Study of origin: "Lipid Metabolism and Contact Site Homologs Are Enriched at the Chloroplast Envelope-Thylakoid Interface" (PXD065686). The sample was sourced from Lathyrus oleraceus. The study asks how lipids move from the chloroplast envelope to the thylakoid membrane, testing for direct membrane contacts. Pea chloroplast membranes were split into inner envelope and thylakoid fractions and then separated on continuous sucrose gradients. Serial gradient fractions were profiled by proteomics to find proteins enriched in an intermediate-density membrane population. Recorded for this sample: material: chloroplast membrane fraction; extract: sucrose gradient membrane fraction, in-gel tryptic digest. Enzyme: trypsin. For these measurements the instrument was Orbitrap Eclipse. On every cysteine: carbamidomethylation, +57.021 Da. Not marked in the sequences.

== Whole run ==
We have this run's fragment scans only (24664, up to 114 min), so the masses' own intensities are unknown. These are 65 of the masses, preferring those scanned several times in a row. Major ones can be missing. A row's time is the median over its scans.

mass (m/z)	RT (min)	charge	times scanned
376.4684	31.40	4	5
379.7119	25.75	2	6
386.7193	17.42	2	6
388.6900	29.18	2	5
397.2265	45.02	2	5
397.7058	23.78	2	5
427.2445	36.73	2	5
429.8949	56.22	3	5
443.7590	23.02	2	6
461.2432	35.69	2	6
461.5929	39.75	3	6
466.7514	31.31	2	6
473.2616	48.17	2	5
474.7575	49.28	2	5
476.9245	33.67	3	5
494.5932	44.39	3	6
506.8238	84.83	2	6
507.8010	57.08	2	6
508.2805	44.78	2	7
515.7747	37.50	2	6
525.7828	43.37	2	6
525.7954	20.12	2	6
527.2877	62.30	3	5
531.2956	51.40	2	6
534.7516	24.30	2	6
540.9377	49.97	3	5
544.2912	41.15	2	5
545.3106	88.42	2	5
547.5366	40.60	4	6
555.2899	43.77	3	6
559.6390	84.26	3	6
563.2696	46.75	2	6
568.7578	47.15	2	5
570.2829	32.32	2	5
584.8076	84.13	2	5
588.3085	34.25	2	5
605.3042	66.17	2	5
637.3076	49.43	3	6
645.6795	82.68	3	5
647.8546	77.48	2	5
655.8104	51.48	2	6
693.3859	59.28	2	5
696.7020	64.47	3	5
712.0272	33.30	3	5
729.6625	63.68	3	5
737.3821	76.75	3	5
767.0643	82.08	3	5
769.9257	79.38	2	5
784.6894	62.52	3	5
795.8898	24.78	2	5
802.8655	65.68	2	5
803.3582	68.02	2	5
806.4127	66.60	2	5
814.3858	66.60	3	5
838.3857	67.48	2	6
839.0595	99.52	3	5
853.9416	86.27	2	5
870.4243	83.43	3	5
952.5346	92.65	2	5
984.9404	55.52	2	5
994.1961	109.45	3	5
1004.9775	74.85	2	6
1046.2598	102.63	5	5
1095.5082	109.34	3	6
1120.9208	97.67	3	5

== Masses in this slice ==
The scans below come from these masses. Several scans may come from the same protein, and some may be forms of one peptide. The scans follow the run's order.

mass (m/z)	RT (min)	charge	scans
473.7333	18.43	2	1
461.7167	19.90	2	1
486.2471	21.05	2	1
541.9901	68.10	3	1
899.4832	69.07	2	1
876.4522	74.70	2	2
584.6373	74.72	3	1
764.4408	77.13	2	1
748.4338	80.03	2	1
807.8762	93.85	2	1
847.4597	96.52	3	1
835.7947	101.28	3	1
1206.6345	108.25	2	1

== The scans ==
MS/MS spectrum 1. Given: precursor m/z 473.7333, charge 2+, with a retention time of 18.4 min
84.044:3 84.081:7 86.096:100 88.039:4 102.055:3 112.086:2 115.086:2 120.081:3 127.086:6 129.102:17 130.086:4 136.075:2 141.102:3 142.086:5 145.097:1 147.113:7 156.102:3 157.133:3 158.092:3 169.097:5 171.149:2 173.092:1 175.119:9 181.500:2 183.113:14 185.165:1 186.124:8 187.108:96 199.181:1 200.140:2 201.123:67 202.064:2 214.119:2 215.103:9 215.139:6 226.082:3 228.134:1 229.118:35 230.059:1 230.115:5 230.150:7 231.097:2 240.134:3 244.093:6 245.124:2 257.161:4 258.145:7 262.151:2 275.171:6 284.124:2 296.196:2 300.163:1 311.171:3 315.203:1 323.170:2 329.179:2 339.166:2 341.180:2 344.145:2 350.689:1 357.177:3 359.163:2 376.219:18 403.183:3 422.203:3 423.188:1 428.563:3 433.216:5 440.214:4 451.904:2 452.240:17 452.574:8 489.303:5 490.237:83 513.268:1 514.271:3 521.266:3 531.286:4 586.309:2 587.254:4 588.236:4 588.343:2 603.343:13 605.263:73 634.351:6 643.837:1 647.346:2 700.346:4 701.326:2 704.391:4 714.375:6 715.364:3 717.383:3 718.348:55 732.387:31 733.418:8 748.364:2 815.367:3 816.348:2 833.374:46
Shortlist:
1. IDIDGGNSR (99%)
Marked peaks:
* 86.096 = Imm-L/I
* 490.237 = y5
* 605.263 = y6
* 201.123 = a2
* 718.348 = y7
* 833.374 = y8
* 229.118 = b2
* 175.119 = y1
* 433.216 = y4
* 587.254 = y6-H2O
* 588.236 = y6-NH3
* 88.039 = Imm-D
* 815.367 = y8-H2O
* 158.092 = y1-NH3
* 344.145 = int. DID
* 245.124 = y2-NH3
* 262.151 = y2
* 701.326 = y7-NH3
* 816.348 = y8-NH3
* 359.163 = y3-NH3
* 112.086 = Imm-R-NH3

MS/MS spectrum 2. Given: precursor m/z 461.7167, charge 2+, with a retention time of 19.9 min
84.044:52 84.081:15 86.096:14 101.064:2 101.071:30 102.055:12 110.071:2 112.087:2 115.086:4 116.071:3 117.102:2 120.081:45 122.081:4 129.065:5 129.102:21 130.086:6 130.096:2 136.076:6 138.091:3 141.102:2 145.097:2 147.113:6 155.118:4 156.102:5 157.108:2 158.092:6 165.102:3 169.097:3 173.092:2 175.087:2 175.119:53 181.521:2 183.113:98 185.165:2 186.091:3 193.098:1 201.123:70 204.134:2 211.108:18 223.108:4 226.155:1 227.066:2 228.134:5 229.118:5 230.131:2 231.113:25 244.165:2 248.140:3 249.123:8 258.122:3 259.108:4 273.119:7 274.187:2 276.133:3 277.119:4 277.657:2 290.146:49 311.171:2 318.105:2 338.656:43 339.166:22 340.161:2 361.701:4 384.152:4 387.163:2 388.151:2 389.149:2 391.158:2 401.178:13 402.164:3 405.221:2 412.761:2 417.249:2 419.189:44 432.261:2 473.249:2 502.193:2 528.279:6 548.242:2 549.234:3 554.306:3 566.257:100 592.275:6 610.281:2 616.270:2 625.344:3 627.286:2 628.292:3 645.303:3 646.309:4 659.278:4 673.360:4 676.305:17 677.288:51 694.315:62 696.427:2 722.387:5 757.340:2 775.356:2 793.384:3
Shortlist:
1. EVQFEDR (99%)
Marked peaks:
* 566.257 = y4
* 201.123 = a2
* 694.315 = y5
* 175.119 = y1
* 84.044 = Imm-E-H2O
* 677.288 = y5-NH3
* 290.146 = y2
* 120.081 = Imm-F
* 419.189 = y3
* 338.656 = y5-H2O^2
* 101.071 = Imm-Q
* 339.166 = b3-H2O
* 211.108 = b2-H2O
* 676.305 = y5-H2O
* 401.178 = y3-H2O
* 102.055 = a1
* 249.123 = int. FE-CO
* 273.119 = y2-NH3
* 158.092 = y1-NH3
* 228.134 = int. VQ
* 229.118 = b2
* 277.119 = int. FE
* 259.108 = int. FE-H2O
* 402.164 = y3-NH3
* 549.234 = y4-NH3
* 793.384 = y6
* 276.133 = int. QF
* 248.140 = int. QF-CO
* 548.242 = y4-H2O
* 112.087 = Imm-R-NH3
* 157.108 = y1-H2O

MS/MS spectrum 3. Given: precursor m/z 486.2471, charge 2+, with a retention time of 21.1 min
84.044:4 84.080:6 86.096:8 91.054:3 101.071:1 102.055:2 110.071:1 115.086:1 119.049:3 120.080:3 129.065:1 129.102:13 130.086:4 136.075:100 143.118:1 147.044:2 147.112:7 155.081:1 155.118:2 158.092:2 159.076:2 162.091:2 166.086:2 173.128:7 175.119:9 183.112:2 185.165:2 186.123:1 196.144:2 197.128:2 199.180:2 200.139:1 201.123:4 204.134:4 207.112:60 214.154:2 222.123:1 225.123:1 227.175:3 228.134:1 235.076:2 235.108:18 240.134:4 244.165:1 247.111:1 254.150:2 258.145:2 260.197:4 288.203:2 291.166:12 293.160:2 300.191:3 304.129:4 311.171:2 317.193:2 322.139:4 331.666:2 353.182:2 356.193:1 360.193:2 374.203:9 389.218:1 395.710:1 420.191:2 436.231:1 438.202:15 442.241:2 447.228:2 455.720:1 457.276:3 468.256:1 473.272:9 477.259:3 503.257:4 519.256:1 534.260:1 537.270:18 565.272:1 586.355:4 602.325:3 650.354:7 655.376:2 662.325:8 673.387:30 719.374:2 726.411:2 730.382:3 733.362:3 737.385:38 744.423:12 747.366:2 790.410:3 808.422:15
Shortlist:
1. YASLVM(ox)SGK (99%)
Marked peaks:
* 136.075 = Imm-Y
* 207.112 = a2
* 737.385 = y7
* 673.387 = y7-CH4SO
* 537.270 = y5
* 235.108 = b2
* 808.422 = y8
* 438.202 = y4
* 129.102 = y1-H2O
* 291.166 = y3
* 744.423 = y8-CH4SO
* 473.272 = y5-CH4SO
* 374.203 = y4-CH4SO
* 86.096 = Imm-L/I
* 173.128 = int. SL-CO
* 147.112 = y1
* 650.354 = y6
* 84.080 = Imm-K-NH3
* 304.129 = b3-H2O
* 130.086 = y1-NH3
* 322.139 = b3
* 201.123 = int. SL
* 586.355 = y6-CH4SO
* 204.134 = y2
* 790.410 = y8-H2O
* 300.191 = int. SLV
* 447.228 = int. SLVM(ox)
* 719.374 = y7-H2O
* 159.076 = int. AS
* 183.112 = int. SL-H2O
* 235.076 = int. M(ox)S
* 360.193 = y7-H2O^2
* 420.191 = y4-H2O
* 247.111 = int. VM(ox)
* 186.123 = y2-H2O
* 395.710 = y8-H2O^2
* 519.256 = y5-H2O

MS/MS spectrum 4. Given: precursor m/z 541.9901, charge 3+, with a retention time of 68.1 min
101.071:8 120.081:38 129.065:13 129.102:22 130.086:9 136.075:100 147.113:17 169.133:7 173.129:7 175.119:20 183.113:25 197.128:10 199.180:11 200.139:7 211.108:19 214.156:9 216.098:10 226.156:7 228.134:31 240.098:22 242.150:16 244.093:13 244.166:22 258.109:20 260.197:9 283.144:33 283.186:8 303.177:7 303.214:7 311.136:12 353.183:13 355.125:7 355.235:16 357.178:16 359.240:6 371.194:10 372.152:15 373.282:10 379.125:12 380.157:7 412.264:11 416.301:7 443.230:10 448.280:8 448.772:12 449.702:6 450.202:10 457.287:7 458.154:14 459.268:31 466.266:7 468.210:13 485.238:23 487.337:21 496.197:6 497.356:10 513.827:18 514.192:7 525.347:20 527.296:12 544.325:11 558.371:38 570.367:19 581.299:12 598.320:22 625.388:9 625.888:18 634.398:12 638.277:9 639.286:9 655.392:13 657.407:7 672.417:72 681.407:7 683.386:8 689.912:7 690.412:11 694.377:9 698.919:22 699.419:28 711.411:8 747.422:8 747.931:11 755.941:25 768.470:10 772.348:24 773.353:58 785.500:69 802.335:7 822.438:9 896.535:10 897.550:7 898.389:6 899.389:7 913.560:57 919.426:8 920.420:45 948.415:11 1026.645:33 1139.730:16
Shortlist:
1. LNEQLLQINAALRK (99%)
Marked peaks:
* 672.417 = y6
* 785.500 = y7
* 913.560 = y8
* 558.371 = y5
* 1026.645 = y9
* 228.134 = b2
* 699.419 = y12^2 13C
* 755.941 = y13^2
* 485.238 = b4
* 129.102 = y1-H2O
* 698.919 = y12^2
* 240.098 = int. EQ-H2O
* 598.320 = b5
* 487.337 = y4
* 258.109 = int. EQ
* 211.108 = b2-NH3
* 570.367 = y10^2
* 513.827 = y9^2
* 625.888 = y11-NH3^2
* 147.113 = y1
* 1139.730 = y10
* 357.178 = b3
* 242.150 = int. QL
* 355.235 = int. QLL
* 372.152 = int. NEQ
* 353.183 = int. EQL-H2O
* 655.392 = y6-NH3
* 468.210 = b4-NH3
* 244.093 = int. NE
* 634.398 = y11^2
* 581.299 = b5-NH3
* 448.772 = y8-NH3^2
* 690.412 = y12-NH3^2
* 371.194 = int. EQL
* 768.470 = y7-NH3
* 216.098 = int. NE-CO
* 896.535 = y8-NH3
* 130.086 = y1-NH3
* 822.438 = b7-NH3
* 694.377 = b6-NH3
* 214.156 = int. QL-CO
* 711.411 = b6
* 747.422 = y13-NH3^2
* 101.071 = Imm-Q
* 416.301 = y3
* 689.912 = y12-H2O^2
* 457.287 = y8^2
* 303.214 = y2
* 200.139 = a2

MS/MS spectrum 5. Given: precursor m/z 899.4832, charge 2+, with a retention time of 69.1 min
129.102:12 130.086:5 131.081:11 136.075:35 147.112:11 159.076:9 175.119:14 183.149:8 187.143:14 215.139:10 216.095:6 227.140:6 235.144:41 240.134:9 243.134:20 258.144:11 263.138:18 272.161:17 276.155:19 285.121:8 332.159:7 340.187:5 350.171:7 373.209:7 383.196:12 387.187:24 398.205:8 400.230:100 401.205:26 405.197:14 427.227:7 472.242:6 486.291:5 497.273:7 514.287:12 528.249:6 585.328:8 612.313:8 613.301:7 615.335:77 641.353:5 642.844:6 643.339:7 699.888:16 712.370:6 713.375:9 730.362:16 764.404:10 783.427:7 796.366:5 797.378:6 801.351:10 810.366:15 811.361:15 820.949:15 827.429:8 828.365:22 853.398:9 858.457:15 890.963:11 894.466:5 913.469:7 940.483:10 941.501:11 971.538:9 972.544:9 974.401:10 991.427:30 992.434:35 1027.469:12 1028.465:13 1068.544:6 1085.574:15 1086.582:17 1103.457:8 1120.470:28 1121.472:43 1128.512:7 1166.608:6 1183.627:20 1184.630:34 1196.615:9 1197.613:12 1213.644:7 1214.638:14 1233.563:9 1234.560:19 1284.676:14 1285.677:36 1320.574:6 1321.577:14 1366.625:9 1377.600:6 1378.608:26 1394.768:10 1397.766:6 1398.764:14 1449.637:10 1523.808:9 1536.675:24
Shortlist:
1. SALELAQNIKDPIEEK (99%)
Marked peaks:
* 615.335 = y5
* 401.205 = b4
* 387.187 = y3-H2O
* 1183.627 = b11
* 276.155 = y2
* 272.161 = b3
* 1086.582 = y9 13C
* 730.362 = y6
* 858.457 = y7
* 1085.574 = y9
* 405.197 = y3
* 1284.676 = y11
* 383.196 = b4-H2O
* 1197.613 = y10-NH3 13C
* 514.287 = b5
* 129.102 = y1-H2O
* 258.144 = y2-H2O
* 147.112 = y1
* 890.963 = precursor-NH3^2
* 131.081 = a2
* 972.544 = y8 13C
* 1196.615 = y10-NH3
* 713.375 = b7
* 159.076 = b2
* 971.538 = y8
* 585.328 = b6
* 827.429 = b8
* 1213.644 = y10
* 373.209 = a4
* 427.227 = int. LAQN
* 1068.544 = y9-NH3
* 1397.766 = y12
* 642.844 = y11^2
* 1166.608 = b11-NH3
* 130.086 = y1-NH3
* 340.187 = int. PIE
* 486.291 = a5

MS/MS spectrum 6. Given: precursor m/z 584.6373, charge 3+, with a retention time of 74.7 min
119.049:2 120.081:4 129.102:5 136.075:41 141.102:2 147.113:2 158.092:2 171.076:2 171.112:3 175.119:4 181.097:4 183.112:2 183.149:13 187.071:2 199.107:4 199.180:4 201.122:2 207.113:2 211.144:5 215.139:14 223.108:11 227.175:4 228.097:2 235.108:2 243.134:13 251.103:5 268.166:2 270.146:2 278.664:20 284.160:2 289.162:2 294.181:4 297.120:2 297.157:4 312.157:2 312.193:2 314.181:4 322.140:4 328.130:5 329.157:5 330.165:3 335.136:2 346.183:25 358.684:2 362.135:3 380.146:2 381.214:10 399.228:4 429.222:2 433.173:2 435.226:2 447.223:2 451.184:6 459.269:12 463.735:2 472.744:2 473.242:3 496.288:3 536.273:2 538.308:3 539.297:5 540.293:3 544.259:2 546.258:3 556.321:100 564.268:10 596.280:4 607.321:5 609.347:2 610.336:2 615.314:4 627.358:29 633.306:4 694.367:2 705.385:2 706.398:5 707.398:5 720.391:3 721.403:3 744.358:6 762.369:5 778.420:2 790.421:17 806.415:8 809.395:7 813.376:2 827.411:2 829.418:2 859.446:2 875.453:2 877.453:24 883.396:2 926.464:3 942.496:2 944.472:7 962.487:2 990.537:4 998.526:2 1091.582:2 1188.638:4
Shortlist:
1. IESYAPTLSYAPIGGGR (99%)
Marked peaks:
* 556.321 = y6
* 136.075 = Imm-Y
* 627.358 = y7
* 346.183 = y4
* 877.453 = y9
* 278.664 = y6^2
* 790.421 = y8
* 215.139 = a2
* 243.134 = b2
* 183.149 = int. PI-CO
* 459.269 = y5
* 223.108 = int. SY-CO
* 564.268 = b5
* 944.472 = b9-H2O
* 744.358 = b7-H2O
* 451.184 = int. ESYA
* 539.297 = y6-NH3
* 251.103 = int. SY
* 762.369 = b7
* 211.144 = int. PI
* 329.157 = y4-NH3
* 175.119 = y1
* 181.097 = int. PT-H2O
* 990.537 = y10
* 294.181 = int. PTL-H2O
* 1188.638 = y12
* 322.140 = int. SYA
* 199.107 = int. PT
* 314.181 = y7^2
* 546.258 = b5-H2O
* 362.135 = int. ESY-H2O
* 171.112 = int. IG
* 330.165 = b3
* 289.162 = y3
* 207.113 = int. YA-CO
* 312.193 = int. PTL
* 859.446 = y9-H2O
* 962.487 = b9
* 536.273 = a5
* 875.453 = b8
* 312.157 = b3-H2O
* 380.146 = int. ESY
* 270.146 = int. APT
* 183.112 = int. LS-H2O
* 435.226 = int. LSYA
* 158.092 = y1-NH3
* 1091.582 = y11
* 268.166 = int. PIG
* 235.108 = int. YA
* 610.336 = y7-NH3
* 201.122 = int. LS

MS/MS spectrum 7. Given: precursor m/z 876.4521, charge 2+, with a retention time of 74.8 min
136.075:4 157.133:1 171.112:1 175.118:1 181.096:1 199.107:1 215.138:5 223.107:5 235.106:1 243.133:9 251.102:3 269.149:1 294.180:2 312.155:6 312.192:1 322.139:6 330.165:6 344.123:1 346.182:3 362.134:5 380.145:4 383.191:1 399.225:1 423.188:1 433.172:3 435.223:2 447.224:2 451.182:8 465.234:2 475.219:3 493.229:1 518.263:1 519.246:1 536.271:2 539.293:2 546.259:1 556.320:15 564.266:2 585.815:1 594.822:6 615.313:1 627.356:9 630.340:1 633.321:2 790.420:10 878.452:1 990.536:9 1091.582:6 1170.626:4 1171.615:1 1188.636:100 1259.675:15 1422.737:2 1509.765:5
Same neutral mass as scan 6, at another charge and at about the same time. Shared peaks include that scan's y1, y4, y6, y7, y8, y10, y11 and y12.
Shortlist:
1. IESYAPTLSYAPIGGGR (99%)
Marked peaks:
* 1188.636 = y12
* 1259.675 = y13
* 556.320 = y6
* 790.420 = y8
* 990.536 = y10
* 243.133 = b2
* 627.356 = y7
* 451.182 = int. ESYA
* 330.165 = b3
* 594.822 = y12^2
* 1091.582 = y11
* 322.139 = int. SYA
* 312.155 = b3-H2O
* 362.134 = int. ESY-H2O
* 1509.765 = y15
* 215.138 = a2
* 223.107 = int. SY-CO
* 136.075 = Imm-Y
* 380.145 = int. ESY
* 1170.626 = y12-H2O
* 475.219 = b4-H2O
* 251.102 = int. SY
* 346.182 = y4
* 1422.737 = y14
* 633.321 = int. PTLSYA
* 465.234 = a4
* 294.180 = int. PTL-H2O
* 536.271 = a5
* 539.293 = y6-NH3
* 564.266 = b5
* 435.223 = int. LSYA
* 181.096 = int. PT-H2O
* 199.107 = int. PT
* 1171.615 = y12-NH3
* 546.259 = b5-H2O
* 171.112 = int. IG
* 312.192 = int. PTL
* 630.340 = y13^2
* 175.118 = y1
* 399.225 = int. PTLS
* 585.815 = y12-H2O^2
* 235.106 = int. YA
* 493.229 = b4

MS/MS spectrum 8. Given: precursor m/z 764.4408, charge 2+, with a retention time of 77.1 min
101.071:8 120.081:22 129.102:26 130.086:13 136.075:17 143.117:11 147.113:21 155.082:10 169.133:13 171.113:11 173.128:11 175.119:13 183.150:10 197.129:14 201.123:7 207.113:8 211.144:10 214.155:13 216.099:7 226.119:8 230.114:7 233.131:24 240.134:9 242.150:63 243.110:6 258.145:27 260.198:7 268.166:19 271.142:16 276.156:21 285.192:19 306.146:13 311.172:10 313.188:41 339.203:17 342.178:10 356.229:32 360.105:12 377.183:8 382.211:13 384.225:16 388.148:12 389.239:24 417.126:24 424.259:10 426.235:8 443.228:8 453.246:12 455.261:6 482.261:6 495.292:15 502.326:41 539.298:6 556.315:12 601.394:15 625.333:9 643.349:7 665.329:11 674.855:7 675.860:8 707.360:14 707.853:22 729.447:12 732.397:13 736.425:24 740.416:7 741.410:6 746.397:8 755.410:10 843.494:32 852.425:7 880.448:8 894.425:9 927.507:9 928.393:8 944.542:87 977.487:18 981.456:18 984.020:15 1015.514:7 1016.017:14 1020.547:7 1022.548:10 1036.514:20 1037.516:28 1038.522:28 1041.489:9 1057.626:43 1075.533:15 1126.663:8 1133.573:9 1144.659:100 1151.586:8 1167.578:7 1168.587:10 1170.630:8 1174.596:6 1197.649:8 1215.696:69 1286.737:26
Shortlist:
1. AGLAASLTNQVLIEK (99%)
Marked peaks:
* 1144.659 = y10
* 944.542 = y8
* 1215.696 = y11
* 242.150 = b3
* 1057.626 = y9
* 313.188 = b4
* 502.326 = y4
* 843.494 = y7
* 356.229 = a5
* 258.145 = y2-H2O
* 1286.737 = y12
* 129.102 = y1-H2O
* 389.239 = y3
* 276.156 = y2
* 147.113 = y1
* 285.192 = a4
* 384.225 = b5
* 601.394 = y5
* 130.086 = y1-NH3
* 214.155 = a3
* 729.447 = y6
* 453.246 = b6-H2O
* 171.113 = int. GL
* 173.128 = int. SL-CO
* 143.117 = int. GL-CO
* 342.178 = int. NQV
* 443.228 = int. TNQV
* 101.071 = a2
* 216.099 = int. TN
* 201.123 = int. SL
* 230.114 = int. AAS
* 455.261 = int. NQVL
* 243.110 = int. NQ

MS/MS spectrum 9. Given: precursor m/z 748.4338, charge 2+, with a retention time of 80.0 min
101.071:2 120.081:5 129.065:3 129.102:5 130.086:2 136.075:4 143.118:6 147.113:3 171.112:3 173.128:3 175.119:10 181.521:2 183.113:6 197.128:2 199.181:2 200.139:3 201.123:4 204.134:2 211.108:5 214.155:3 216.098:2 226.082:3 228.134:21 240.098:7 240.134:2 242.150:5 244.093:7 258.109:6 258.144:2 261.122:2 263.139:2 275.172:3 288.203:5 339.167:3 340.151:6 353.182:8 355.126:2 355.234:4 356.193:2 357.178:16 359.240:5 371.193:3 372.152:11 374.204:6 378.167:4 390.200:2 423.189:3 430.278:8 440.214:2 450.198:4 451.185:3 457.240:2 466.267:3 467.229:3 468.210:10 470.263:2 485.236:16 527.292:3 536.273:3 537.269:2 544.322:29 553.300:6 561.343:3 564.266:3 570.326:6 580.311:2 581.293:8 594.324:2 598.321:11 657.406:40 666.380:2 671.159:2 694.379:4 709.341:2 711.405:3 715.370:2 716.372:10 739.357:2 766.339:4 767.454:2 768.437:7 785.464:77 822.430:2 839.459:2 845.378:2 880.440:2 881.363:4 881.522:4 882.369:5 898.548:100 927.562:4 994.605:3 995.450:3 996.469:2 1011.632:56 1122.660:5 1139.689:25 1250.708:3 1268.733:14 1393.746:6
Relative to scan 4, this peptide measures about 128.10 Da lighter. Recurring here: that scan's b2, b3, b4, b5 and b6. Shifted by that mass: scan 4's y2 to 175.119 (y1 here), y3 to 288.203 (y2 here), y4 to 359.240 (y3 here), y5 to 430.278 (y4 here), y6 to 544.322 (y5 here).
Shortlist:
1. LNEQLLQINAALR (99%)
Marked peaks:
* 898.548 = y8
* 785.464 = y7
* 1011.632 = y9
* 657.406 = y6
* 544.322 = y5
* 1139.689 = y10
* 228.134 = b2
* 357.178 = b3
* 485.236 = b4
* 1268.733 = y11
* 372.152 = int. NEQ
* 598.321 = b5
* 175.119 = y1
* 468.210 = b4-NH3
* 581.293 = b5-NH3
* 430.278 = y4
* 353.182 = int. EQL-H2O
* 768.437 = y7-NH3
* 240.098 = int. EQ-H2O
* 244.093 = int. NE
* 258.109 = int. EQ
* 340.151 = b3-NH3
* 359.240 = y3
* 1122.660 = y10-NH3
* 211.108 = b2-NH3
* 288.203 = y2
* 355.234 = int. QLL
* 881.522 = y8-NH3
* 694.379 = b6-NH3
* 200.139 = a2
* 371.193 = int. EQL
* 226.082 = int. NE-H2O
* 994.605 = y9-NH3
* 339.167 = b3-H2O
* 711.405 = b6
* 467.229 = b4-H2O
* 527.292 = y5-NH3
* 457.240 = a4
* 580.311 = b5-H2O
* 216.098 = int. NE-CO
* 101.071 = Imm-Q
* 822.430 = b7-NH3
* 839.459 = b7
Probable co-eluting peptide: GLAGGLTGLNSSAM(ox)IDGGDFDGAK (3+), giving y1 147.113, b2 171.112, b3 242.150, y3 275.172, b5 356.193, y4 390.200, y5 537.269, b7 570.326, y8 766.339, y9 881.363

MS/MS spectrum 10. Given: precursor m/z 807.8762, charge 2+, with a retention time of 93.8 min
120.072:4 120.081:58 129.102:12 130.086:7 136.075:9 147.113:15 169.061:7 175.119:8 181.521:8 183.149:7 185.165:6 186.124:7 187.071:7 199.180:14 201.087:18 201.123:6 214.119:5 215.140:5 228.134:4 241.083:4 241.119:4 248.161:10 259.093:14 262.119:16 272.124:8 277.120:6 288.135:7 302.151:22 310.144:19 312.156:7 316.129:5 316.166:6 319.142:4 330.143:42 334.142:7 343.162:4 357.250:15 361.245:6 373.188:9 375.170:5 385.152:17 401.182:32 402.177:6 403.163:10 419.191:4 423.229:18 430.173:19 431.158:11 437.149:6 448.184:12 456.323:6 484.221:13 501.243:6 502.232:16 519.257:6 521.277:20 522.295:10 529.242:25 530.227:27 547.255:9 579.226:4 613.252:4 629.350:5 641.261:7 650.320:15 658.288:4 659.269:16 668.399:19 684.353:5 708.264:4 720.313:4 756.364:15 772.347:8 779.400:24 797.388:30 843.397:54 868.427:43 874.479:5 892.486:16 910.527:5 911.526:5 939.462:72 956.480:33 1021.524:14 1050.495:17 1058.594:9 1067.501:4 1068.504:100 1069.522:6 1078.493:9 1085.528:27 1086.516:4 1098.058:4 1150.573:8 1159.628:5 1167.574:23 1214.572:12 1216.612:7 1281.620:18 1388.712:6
Shortlist:
1. EGFNVEAAFECITK (99%)
Marked peaks:
* 1068.504 = y9
* 939.462 = y8
* 120.081 = Imm-F
* 868.427 = y7
* 797.388 = y6
* 530.227 = b5-NH3
* 529.242 = b5-H2O
* 1167.574 = y10
* 521.277 = y4
* 430.173 = b4-H2O
* 201.087 = int. EA
* 1281.620 = y11
* 1050.495 = y9-H2O
* 385.152 = int. ECI-H2O
* 262.119 = int. FN
* 659.269 = b6-NH3
* 650.320 = y5
* 147.113 = y1
* 129.102 = y1-H2O
* 448.184 = b4
* 431.158 = b4-NH3
* 403.163 = int. ECI
* 248.161 = y2
* 547.255 = b5
* 272.124 = int. EAA
* 186.124 = int. NV-CO
* 130.086 = y1-NH3
* 187.071 = b2
* 334.142 = b3
* 169.061 = b2-H2O
* 519.257 = a5
* 277.120 = int. FE
* 437.149 = int. FEC
* 361.245 = y3
* 215.140 = int. IT
* 375.170 = int. CIT
* 214.119 = int. NV
* 316.129 = b3-H2O
* 319.142 = int. GFN
* 658.288 = b6-H2O
* 419.191 = int. EAAF
* 343.162 = int. NVE

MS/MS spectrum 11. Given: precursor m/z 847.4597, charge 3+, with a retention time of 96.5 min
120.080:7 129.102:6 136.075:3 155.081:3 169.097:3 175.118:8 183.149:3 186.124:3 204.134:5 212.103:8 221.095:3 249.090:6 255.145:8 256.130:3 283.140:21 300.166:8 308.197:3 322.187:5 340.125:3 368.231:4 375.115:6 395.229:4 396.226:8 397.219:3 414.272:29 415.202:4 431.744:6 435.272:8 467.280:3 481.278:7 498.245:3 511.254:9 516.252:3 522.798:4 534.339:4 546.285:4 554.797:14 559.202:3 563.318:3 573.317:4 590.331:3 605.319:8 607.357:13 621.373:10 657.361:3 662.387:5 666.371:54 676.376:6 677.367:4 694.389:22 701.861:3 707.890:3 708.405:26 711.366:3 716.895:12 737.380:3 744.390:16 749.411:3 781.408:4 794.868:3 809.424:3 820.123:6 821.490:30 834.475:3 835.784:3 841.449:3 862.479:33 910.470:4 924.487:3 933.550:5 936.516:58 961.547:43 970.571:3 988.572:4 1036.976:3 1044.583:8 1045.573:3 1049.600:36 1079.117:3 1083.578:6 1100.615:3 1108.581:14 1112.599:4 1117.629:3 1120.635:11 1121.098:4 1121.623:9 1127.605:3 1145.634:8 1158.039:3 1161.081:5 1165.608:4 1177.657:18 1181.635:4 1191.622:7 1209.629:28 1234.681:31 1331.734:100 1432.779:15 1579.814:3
Shortlist:
1. KGNPPISPAVM(ox)TPGGAIDLSSVLFR (99%)
Marked peaks:
* 1331.734 = y13
* 936.516 = y8
* 666.371 = y13^2
* 961.547 = b10
* 1049.600 = y9
* 862.479 = b9
* 1234.681 = y12
* 821.490 = y7
* 1209.629 = b12
* 708.405 = y6
* 694.389 = b7
* 283.140 = b3-NH3
* 1177.657 = y11
* 1432.779 = y14
* 1108.581 = b11
* 554.797 = b11^2
* 607.357 = b6
* 716.895 = y14^2
* 1120.635 = y10
* 621.373 = y5
* 511.254 = int. PGGAID
* 212.103 = int. NP
* 396.226 = b8^2
* 605.319 = b12^2
* 300.166 = b3
* 435.272 = y3
* 1044.583 = b11-CH4SO
* 175.118 = y1
* 1145.634 = b12-CH4SO
* 481.278 = b10^2
* 1191.622 = b12-H2O
* 120.080 = Imm-F
* 249.090 = int. M(ox)T
* 431.744 = b9^2
* 676.376 = b7-H2O
* 322.187 = y2
* 933.550 = a10
* 781.408 = y15-H2O^2
* 395.229 = int. PPIS
* 415.202 = int. PAVM(ox)
* 546.285 = b11-NH3^2
* 677.367 = b7-NH3
* 534.339 = y4
* 1181.635 = a12
* 1112.599 = y22-NH3^2
* 1121.098 = y22^2
* 308.197 = int. PPI
* 737.380 = b16-H2O^2
* 563.318 = int. PPISPA
* 701.861 = b15-H2O^2
* 155.081 = int. PG
* 256.130 = int. SPA
* 707.890 = y14-H2O^2
* 397.219 = b4
* 841.449 = precursor-H2O^3
* 169.097 = b2-NH3
* 1579.814 = y15
* 221.095 = int. M(ox)T-CO
* 186.124 = b2
* 657.361 = y13-H2O^2
* 590.331 = b6-NH3
* 516.252 = int. PAVM(ox)T

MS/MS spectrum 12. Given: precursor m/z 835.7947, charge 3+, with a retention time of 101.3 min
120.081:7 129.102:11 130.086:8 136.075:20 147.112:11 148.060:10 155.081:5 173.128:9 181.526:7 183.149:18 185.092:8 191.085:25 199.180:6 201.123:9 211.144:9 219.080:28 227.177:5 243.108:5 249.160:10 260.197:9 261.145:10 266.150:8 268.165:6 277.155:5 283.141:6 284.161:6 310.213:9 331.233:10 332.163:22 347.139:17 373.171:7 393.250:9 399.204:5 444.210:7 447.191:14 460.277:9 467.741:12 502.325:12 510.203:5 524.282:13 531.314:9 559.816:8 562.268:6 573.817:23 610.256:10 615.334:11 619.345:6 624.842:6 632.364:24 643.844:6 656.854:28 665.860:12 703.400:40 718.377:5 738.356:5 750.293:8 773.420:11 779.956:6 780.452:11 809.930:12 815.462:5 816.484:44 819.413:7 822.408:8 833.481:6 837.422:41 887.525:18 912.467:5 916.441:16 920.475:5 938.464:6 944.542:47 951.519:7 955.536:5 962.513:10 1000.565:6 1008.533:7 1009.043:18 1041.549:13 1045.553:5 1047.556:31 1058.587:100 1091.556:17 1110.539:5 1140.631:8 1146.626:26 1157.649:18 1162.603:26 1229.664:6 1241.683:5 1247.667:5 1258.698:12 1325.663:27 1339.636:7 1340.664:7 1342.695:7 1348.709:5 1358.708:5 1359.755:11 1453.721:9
Shortlist:
1. M(ox)ALDYKVPIVTTVNGALATAEAIK (99%)
Marked peaks:
* 1058.587 = y11
* 944.542 = y10
* 816.484 = y8
* 837.422 = b7
* 703.400 = y7
* 1047.556 = b9
* 219.080 = b2
* 1146.626 = b10
* 191.085 = a2
* 632.364 = y6
* 573.817 = b10^2
* 332.163 = b3
* 136.075 = Imm-Y
* 887.525 = y9
* 183.149 = int. PI-CO
* 1157.649 = y12
* 447.191 = b4
* 524.282 = b9^2
* 1041.549 = y11-NH3
* 1258.698 = y13
* 665.860 = b12-H2O^2
* 809.930 = b15^2
* 467.741 = b8^2
* 615.334 = y6-NH3
* 1359.755 = y14
* 147.112 = y1
* 129.102 = y1-H2O
* 773.420 = b7-CH4SO
* 610.256 = b5
* 331.233 = y3
* 211.144 = int. PI
* 310.213 = int. VPI
* 201.123 = int. VT
* 173.128 = int. VT-CO
* 260.197 = y2
* 460.277 = y4
* 531.314 = y5
* 1140.631 = y12-NH3
* 130.086 = y1-NH3
* 819.413 = b7-H2O
* 373.171 = int. ATAE
* 1229.664 = b11-H2O
* 268.165 = b3-CH4SO
* 155.081 = b2-CH4SO
* 243.108 = int. NGA
* 738.356 = b6
* 1241.683 = y13-NH3
* 1247.667 = b11
* 1348.709 = b12

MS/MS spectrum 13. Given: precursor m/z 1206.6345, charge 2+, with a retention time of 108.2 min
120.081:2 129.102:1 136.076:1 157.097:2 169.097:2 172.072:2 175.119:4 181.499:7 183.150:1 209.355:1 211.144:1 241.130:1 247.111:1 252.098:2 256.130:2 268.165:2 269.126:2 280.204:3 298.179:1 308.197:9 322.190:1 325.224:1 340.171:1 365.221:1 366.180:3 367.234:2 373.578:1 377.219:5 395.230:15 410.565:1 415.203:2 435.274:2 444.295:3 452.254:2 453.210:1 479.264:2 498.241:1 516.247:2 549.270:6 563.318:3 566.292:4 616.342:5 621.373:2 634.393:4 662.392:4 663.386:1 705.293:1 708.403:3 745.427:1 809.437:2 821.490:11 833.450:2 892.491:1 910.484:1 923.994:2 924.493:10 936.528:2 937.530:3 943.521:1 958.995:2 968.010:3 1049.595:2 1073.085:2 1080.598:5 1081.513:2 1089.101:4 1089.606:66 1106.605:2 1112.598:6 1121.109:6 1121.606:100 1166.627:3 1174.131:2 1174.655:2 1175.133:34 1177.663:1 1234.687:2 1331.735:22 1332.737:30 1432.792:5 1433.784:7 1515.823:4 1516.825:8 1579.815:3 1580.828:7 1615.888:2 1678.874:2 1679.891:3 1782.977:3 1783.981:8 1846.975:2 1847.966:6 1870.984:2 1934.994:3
Compared with scan 11, the neutral mass is about 128.10 Da lighter. Recurring here: scan 11's y8, y9, y11, y12, y13, y14, y15 and y22^2. Moved by the same mass: that scan's b6 to 479.264 (b5 here), b7 to 566.292 (b6 here), b10 to 833.450 (b9 here), b12 to 1081.513 (b11 here).
Shortlist:
1. GNPPISPAVM(ox)TPGGAIDLSSVLFR (99%)
Marked peaks:
* 1332.737 = y13 13C
* 1331.735 = y13
* 395.230 = int. PPIS
* 821.490 = y7
* 308.197 = int. PPI
* 1516.825 = y15-CH4SO 13C
* 1433.784 = y14 13C
* 1121.109 = y22^2
* 1112.598 = y22-NH3^2
* 549.270 = b6-NH3
* 1432.792 = y14
* 1515.823 = y15-CH4SO
* 175.119 = y1
* 566.292 = b6
* 1089.101 = y22-CH4SO^2
* 366.180 = b4
* 708.403 = y6
* 1782.977 = y18-CH4SO
* 1579.815 = y15
* 563.318 = int. PPISPA
* 1679.891 = y16 13C
* 516.247 = int. PAVM(ox)T
* 269.126 = b3
* 435.274 = y3
* 936.528 = y8
* 1678.874 = y16
* 256.130 = int. SPA
* 479.264 = b5
* 1081.513 = b11
* 172.072 = b2
* 1234.687 = y12
* 1049.595 = y9
* 268.165 = int. PAV
* 833.450 = b9
* 923.994 = y18^2
* 252.098 = b3-NH3
* 415.203 = int. PAVM(ox)
* 1846.975 = y18
* 120.081 = Imm-F
* 958.995 = y19-NH3^2
* 621.373 = y5
* 1177.663 = y11
* 298.179 = int. PIS
* 322.190 = y2
* 241.130 = a3

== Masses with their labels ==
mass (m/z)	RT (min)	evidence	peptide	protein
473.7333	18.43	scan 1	IDIDGGNSR	Ras-related protein Rab7 (P31022)
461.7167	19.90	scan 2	EVQFEDR	Ras-related protein Rab7 (P31022)
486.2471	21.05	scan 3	YASLVM(ox)SGK	Carbamoyl phosphate synthase arginine-specific large chain, chloroplastic (A0A9D5AP59)
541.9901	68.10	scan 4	LNEQLLQINAALRK	Protein FLUORESCENT IN BLUE LIGHT, chloroplastic (A0A9D5AX20)
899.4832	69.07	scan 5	SALELAQNIKDPIEEK	Protein FLUORESCENT IN BLUE LIGHT, chloroplastic (A0A9D5AX20)
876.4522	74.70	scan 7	IESYAPTLSYAPIGGGR	Protein FLUORESCENT IN BLUE LIGHT, chloroplastic (A0A9D5AX20)
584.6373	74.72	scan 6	IESYAPTLSYAPIGGGR	Protein FLUORESCENT IN BLUE LIGHT, chloroplastic (A0A9D5AX20)
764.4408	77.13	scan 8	AGLAASLTNQVLIEK	Carbamoyl phosphate synthase arginine-specific large chain, chloroplastic (A0A9D5AP59)
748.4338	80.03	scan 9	LNEQLLQINAALR	Protein FLUORESCENT IN BLUE LIGHT, chloroplastic (A0A9D5AX20)
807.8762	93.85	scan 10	EGFNVEAAFECITK	a variant or close relative of Ras-related protein Rab7 (P31022)
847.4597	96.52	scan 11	KGNPPISPAVM(ox)TPGGAIDLSSVLFR	ATP-dependent Clp protease proteolytic subunit (A0A9D4VTQ9)
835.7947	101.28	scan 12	M(ox)ALDYKVPIVTTVNGALATAEAIK	Carbamoyl phosphate synthase arginine-specific large chain, chloroplastic (A0A9D5AP59)
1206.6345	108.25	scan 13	GNPPISPAVM(ox)TPGGAIDLSSVLFR	ATP-dependent Clp protease proteolytic subunit (A0A9D4VTQ9)

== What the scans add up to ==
- Scans 1, 2 and 10: 3 peptides of Ras-related protein Rab7 (P31022) or of its close relatives.
- Scans 3, 8 and 12: 3 peptides of Carbamoyl phosphate synthase arginine-specific large chain, chloroplastic (KIW84_057661, A0A9D5AP59). These scans cover residues 272-286, 955-963 and 1124-1147 of its 1169 residues.
- Scans 4, 5, 6, 7 and 9: 4 peptides of Protein FLUORESCENT IN BLUE LIGHT, chloroplastic (KIW84_045689, A0A9D5AX20). These scans cover residues 139-152, 156-172 and 212-227 of its 300 residues.
- Scans 11 and 13: 2 peptides of ATP-dependent Clp protease proteolytic subunit (KIW84_074315, A0A9D4VTQ9). These scans cover residues 82-106 of its 274 residues.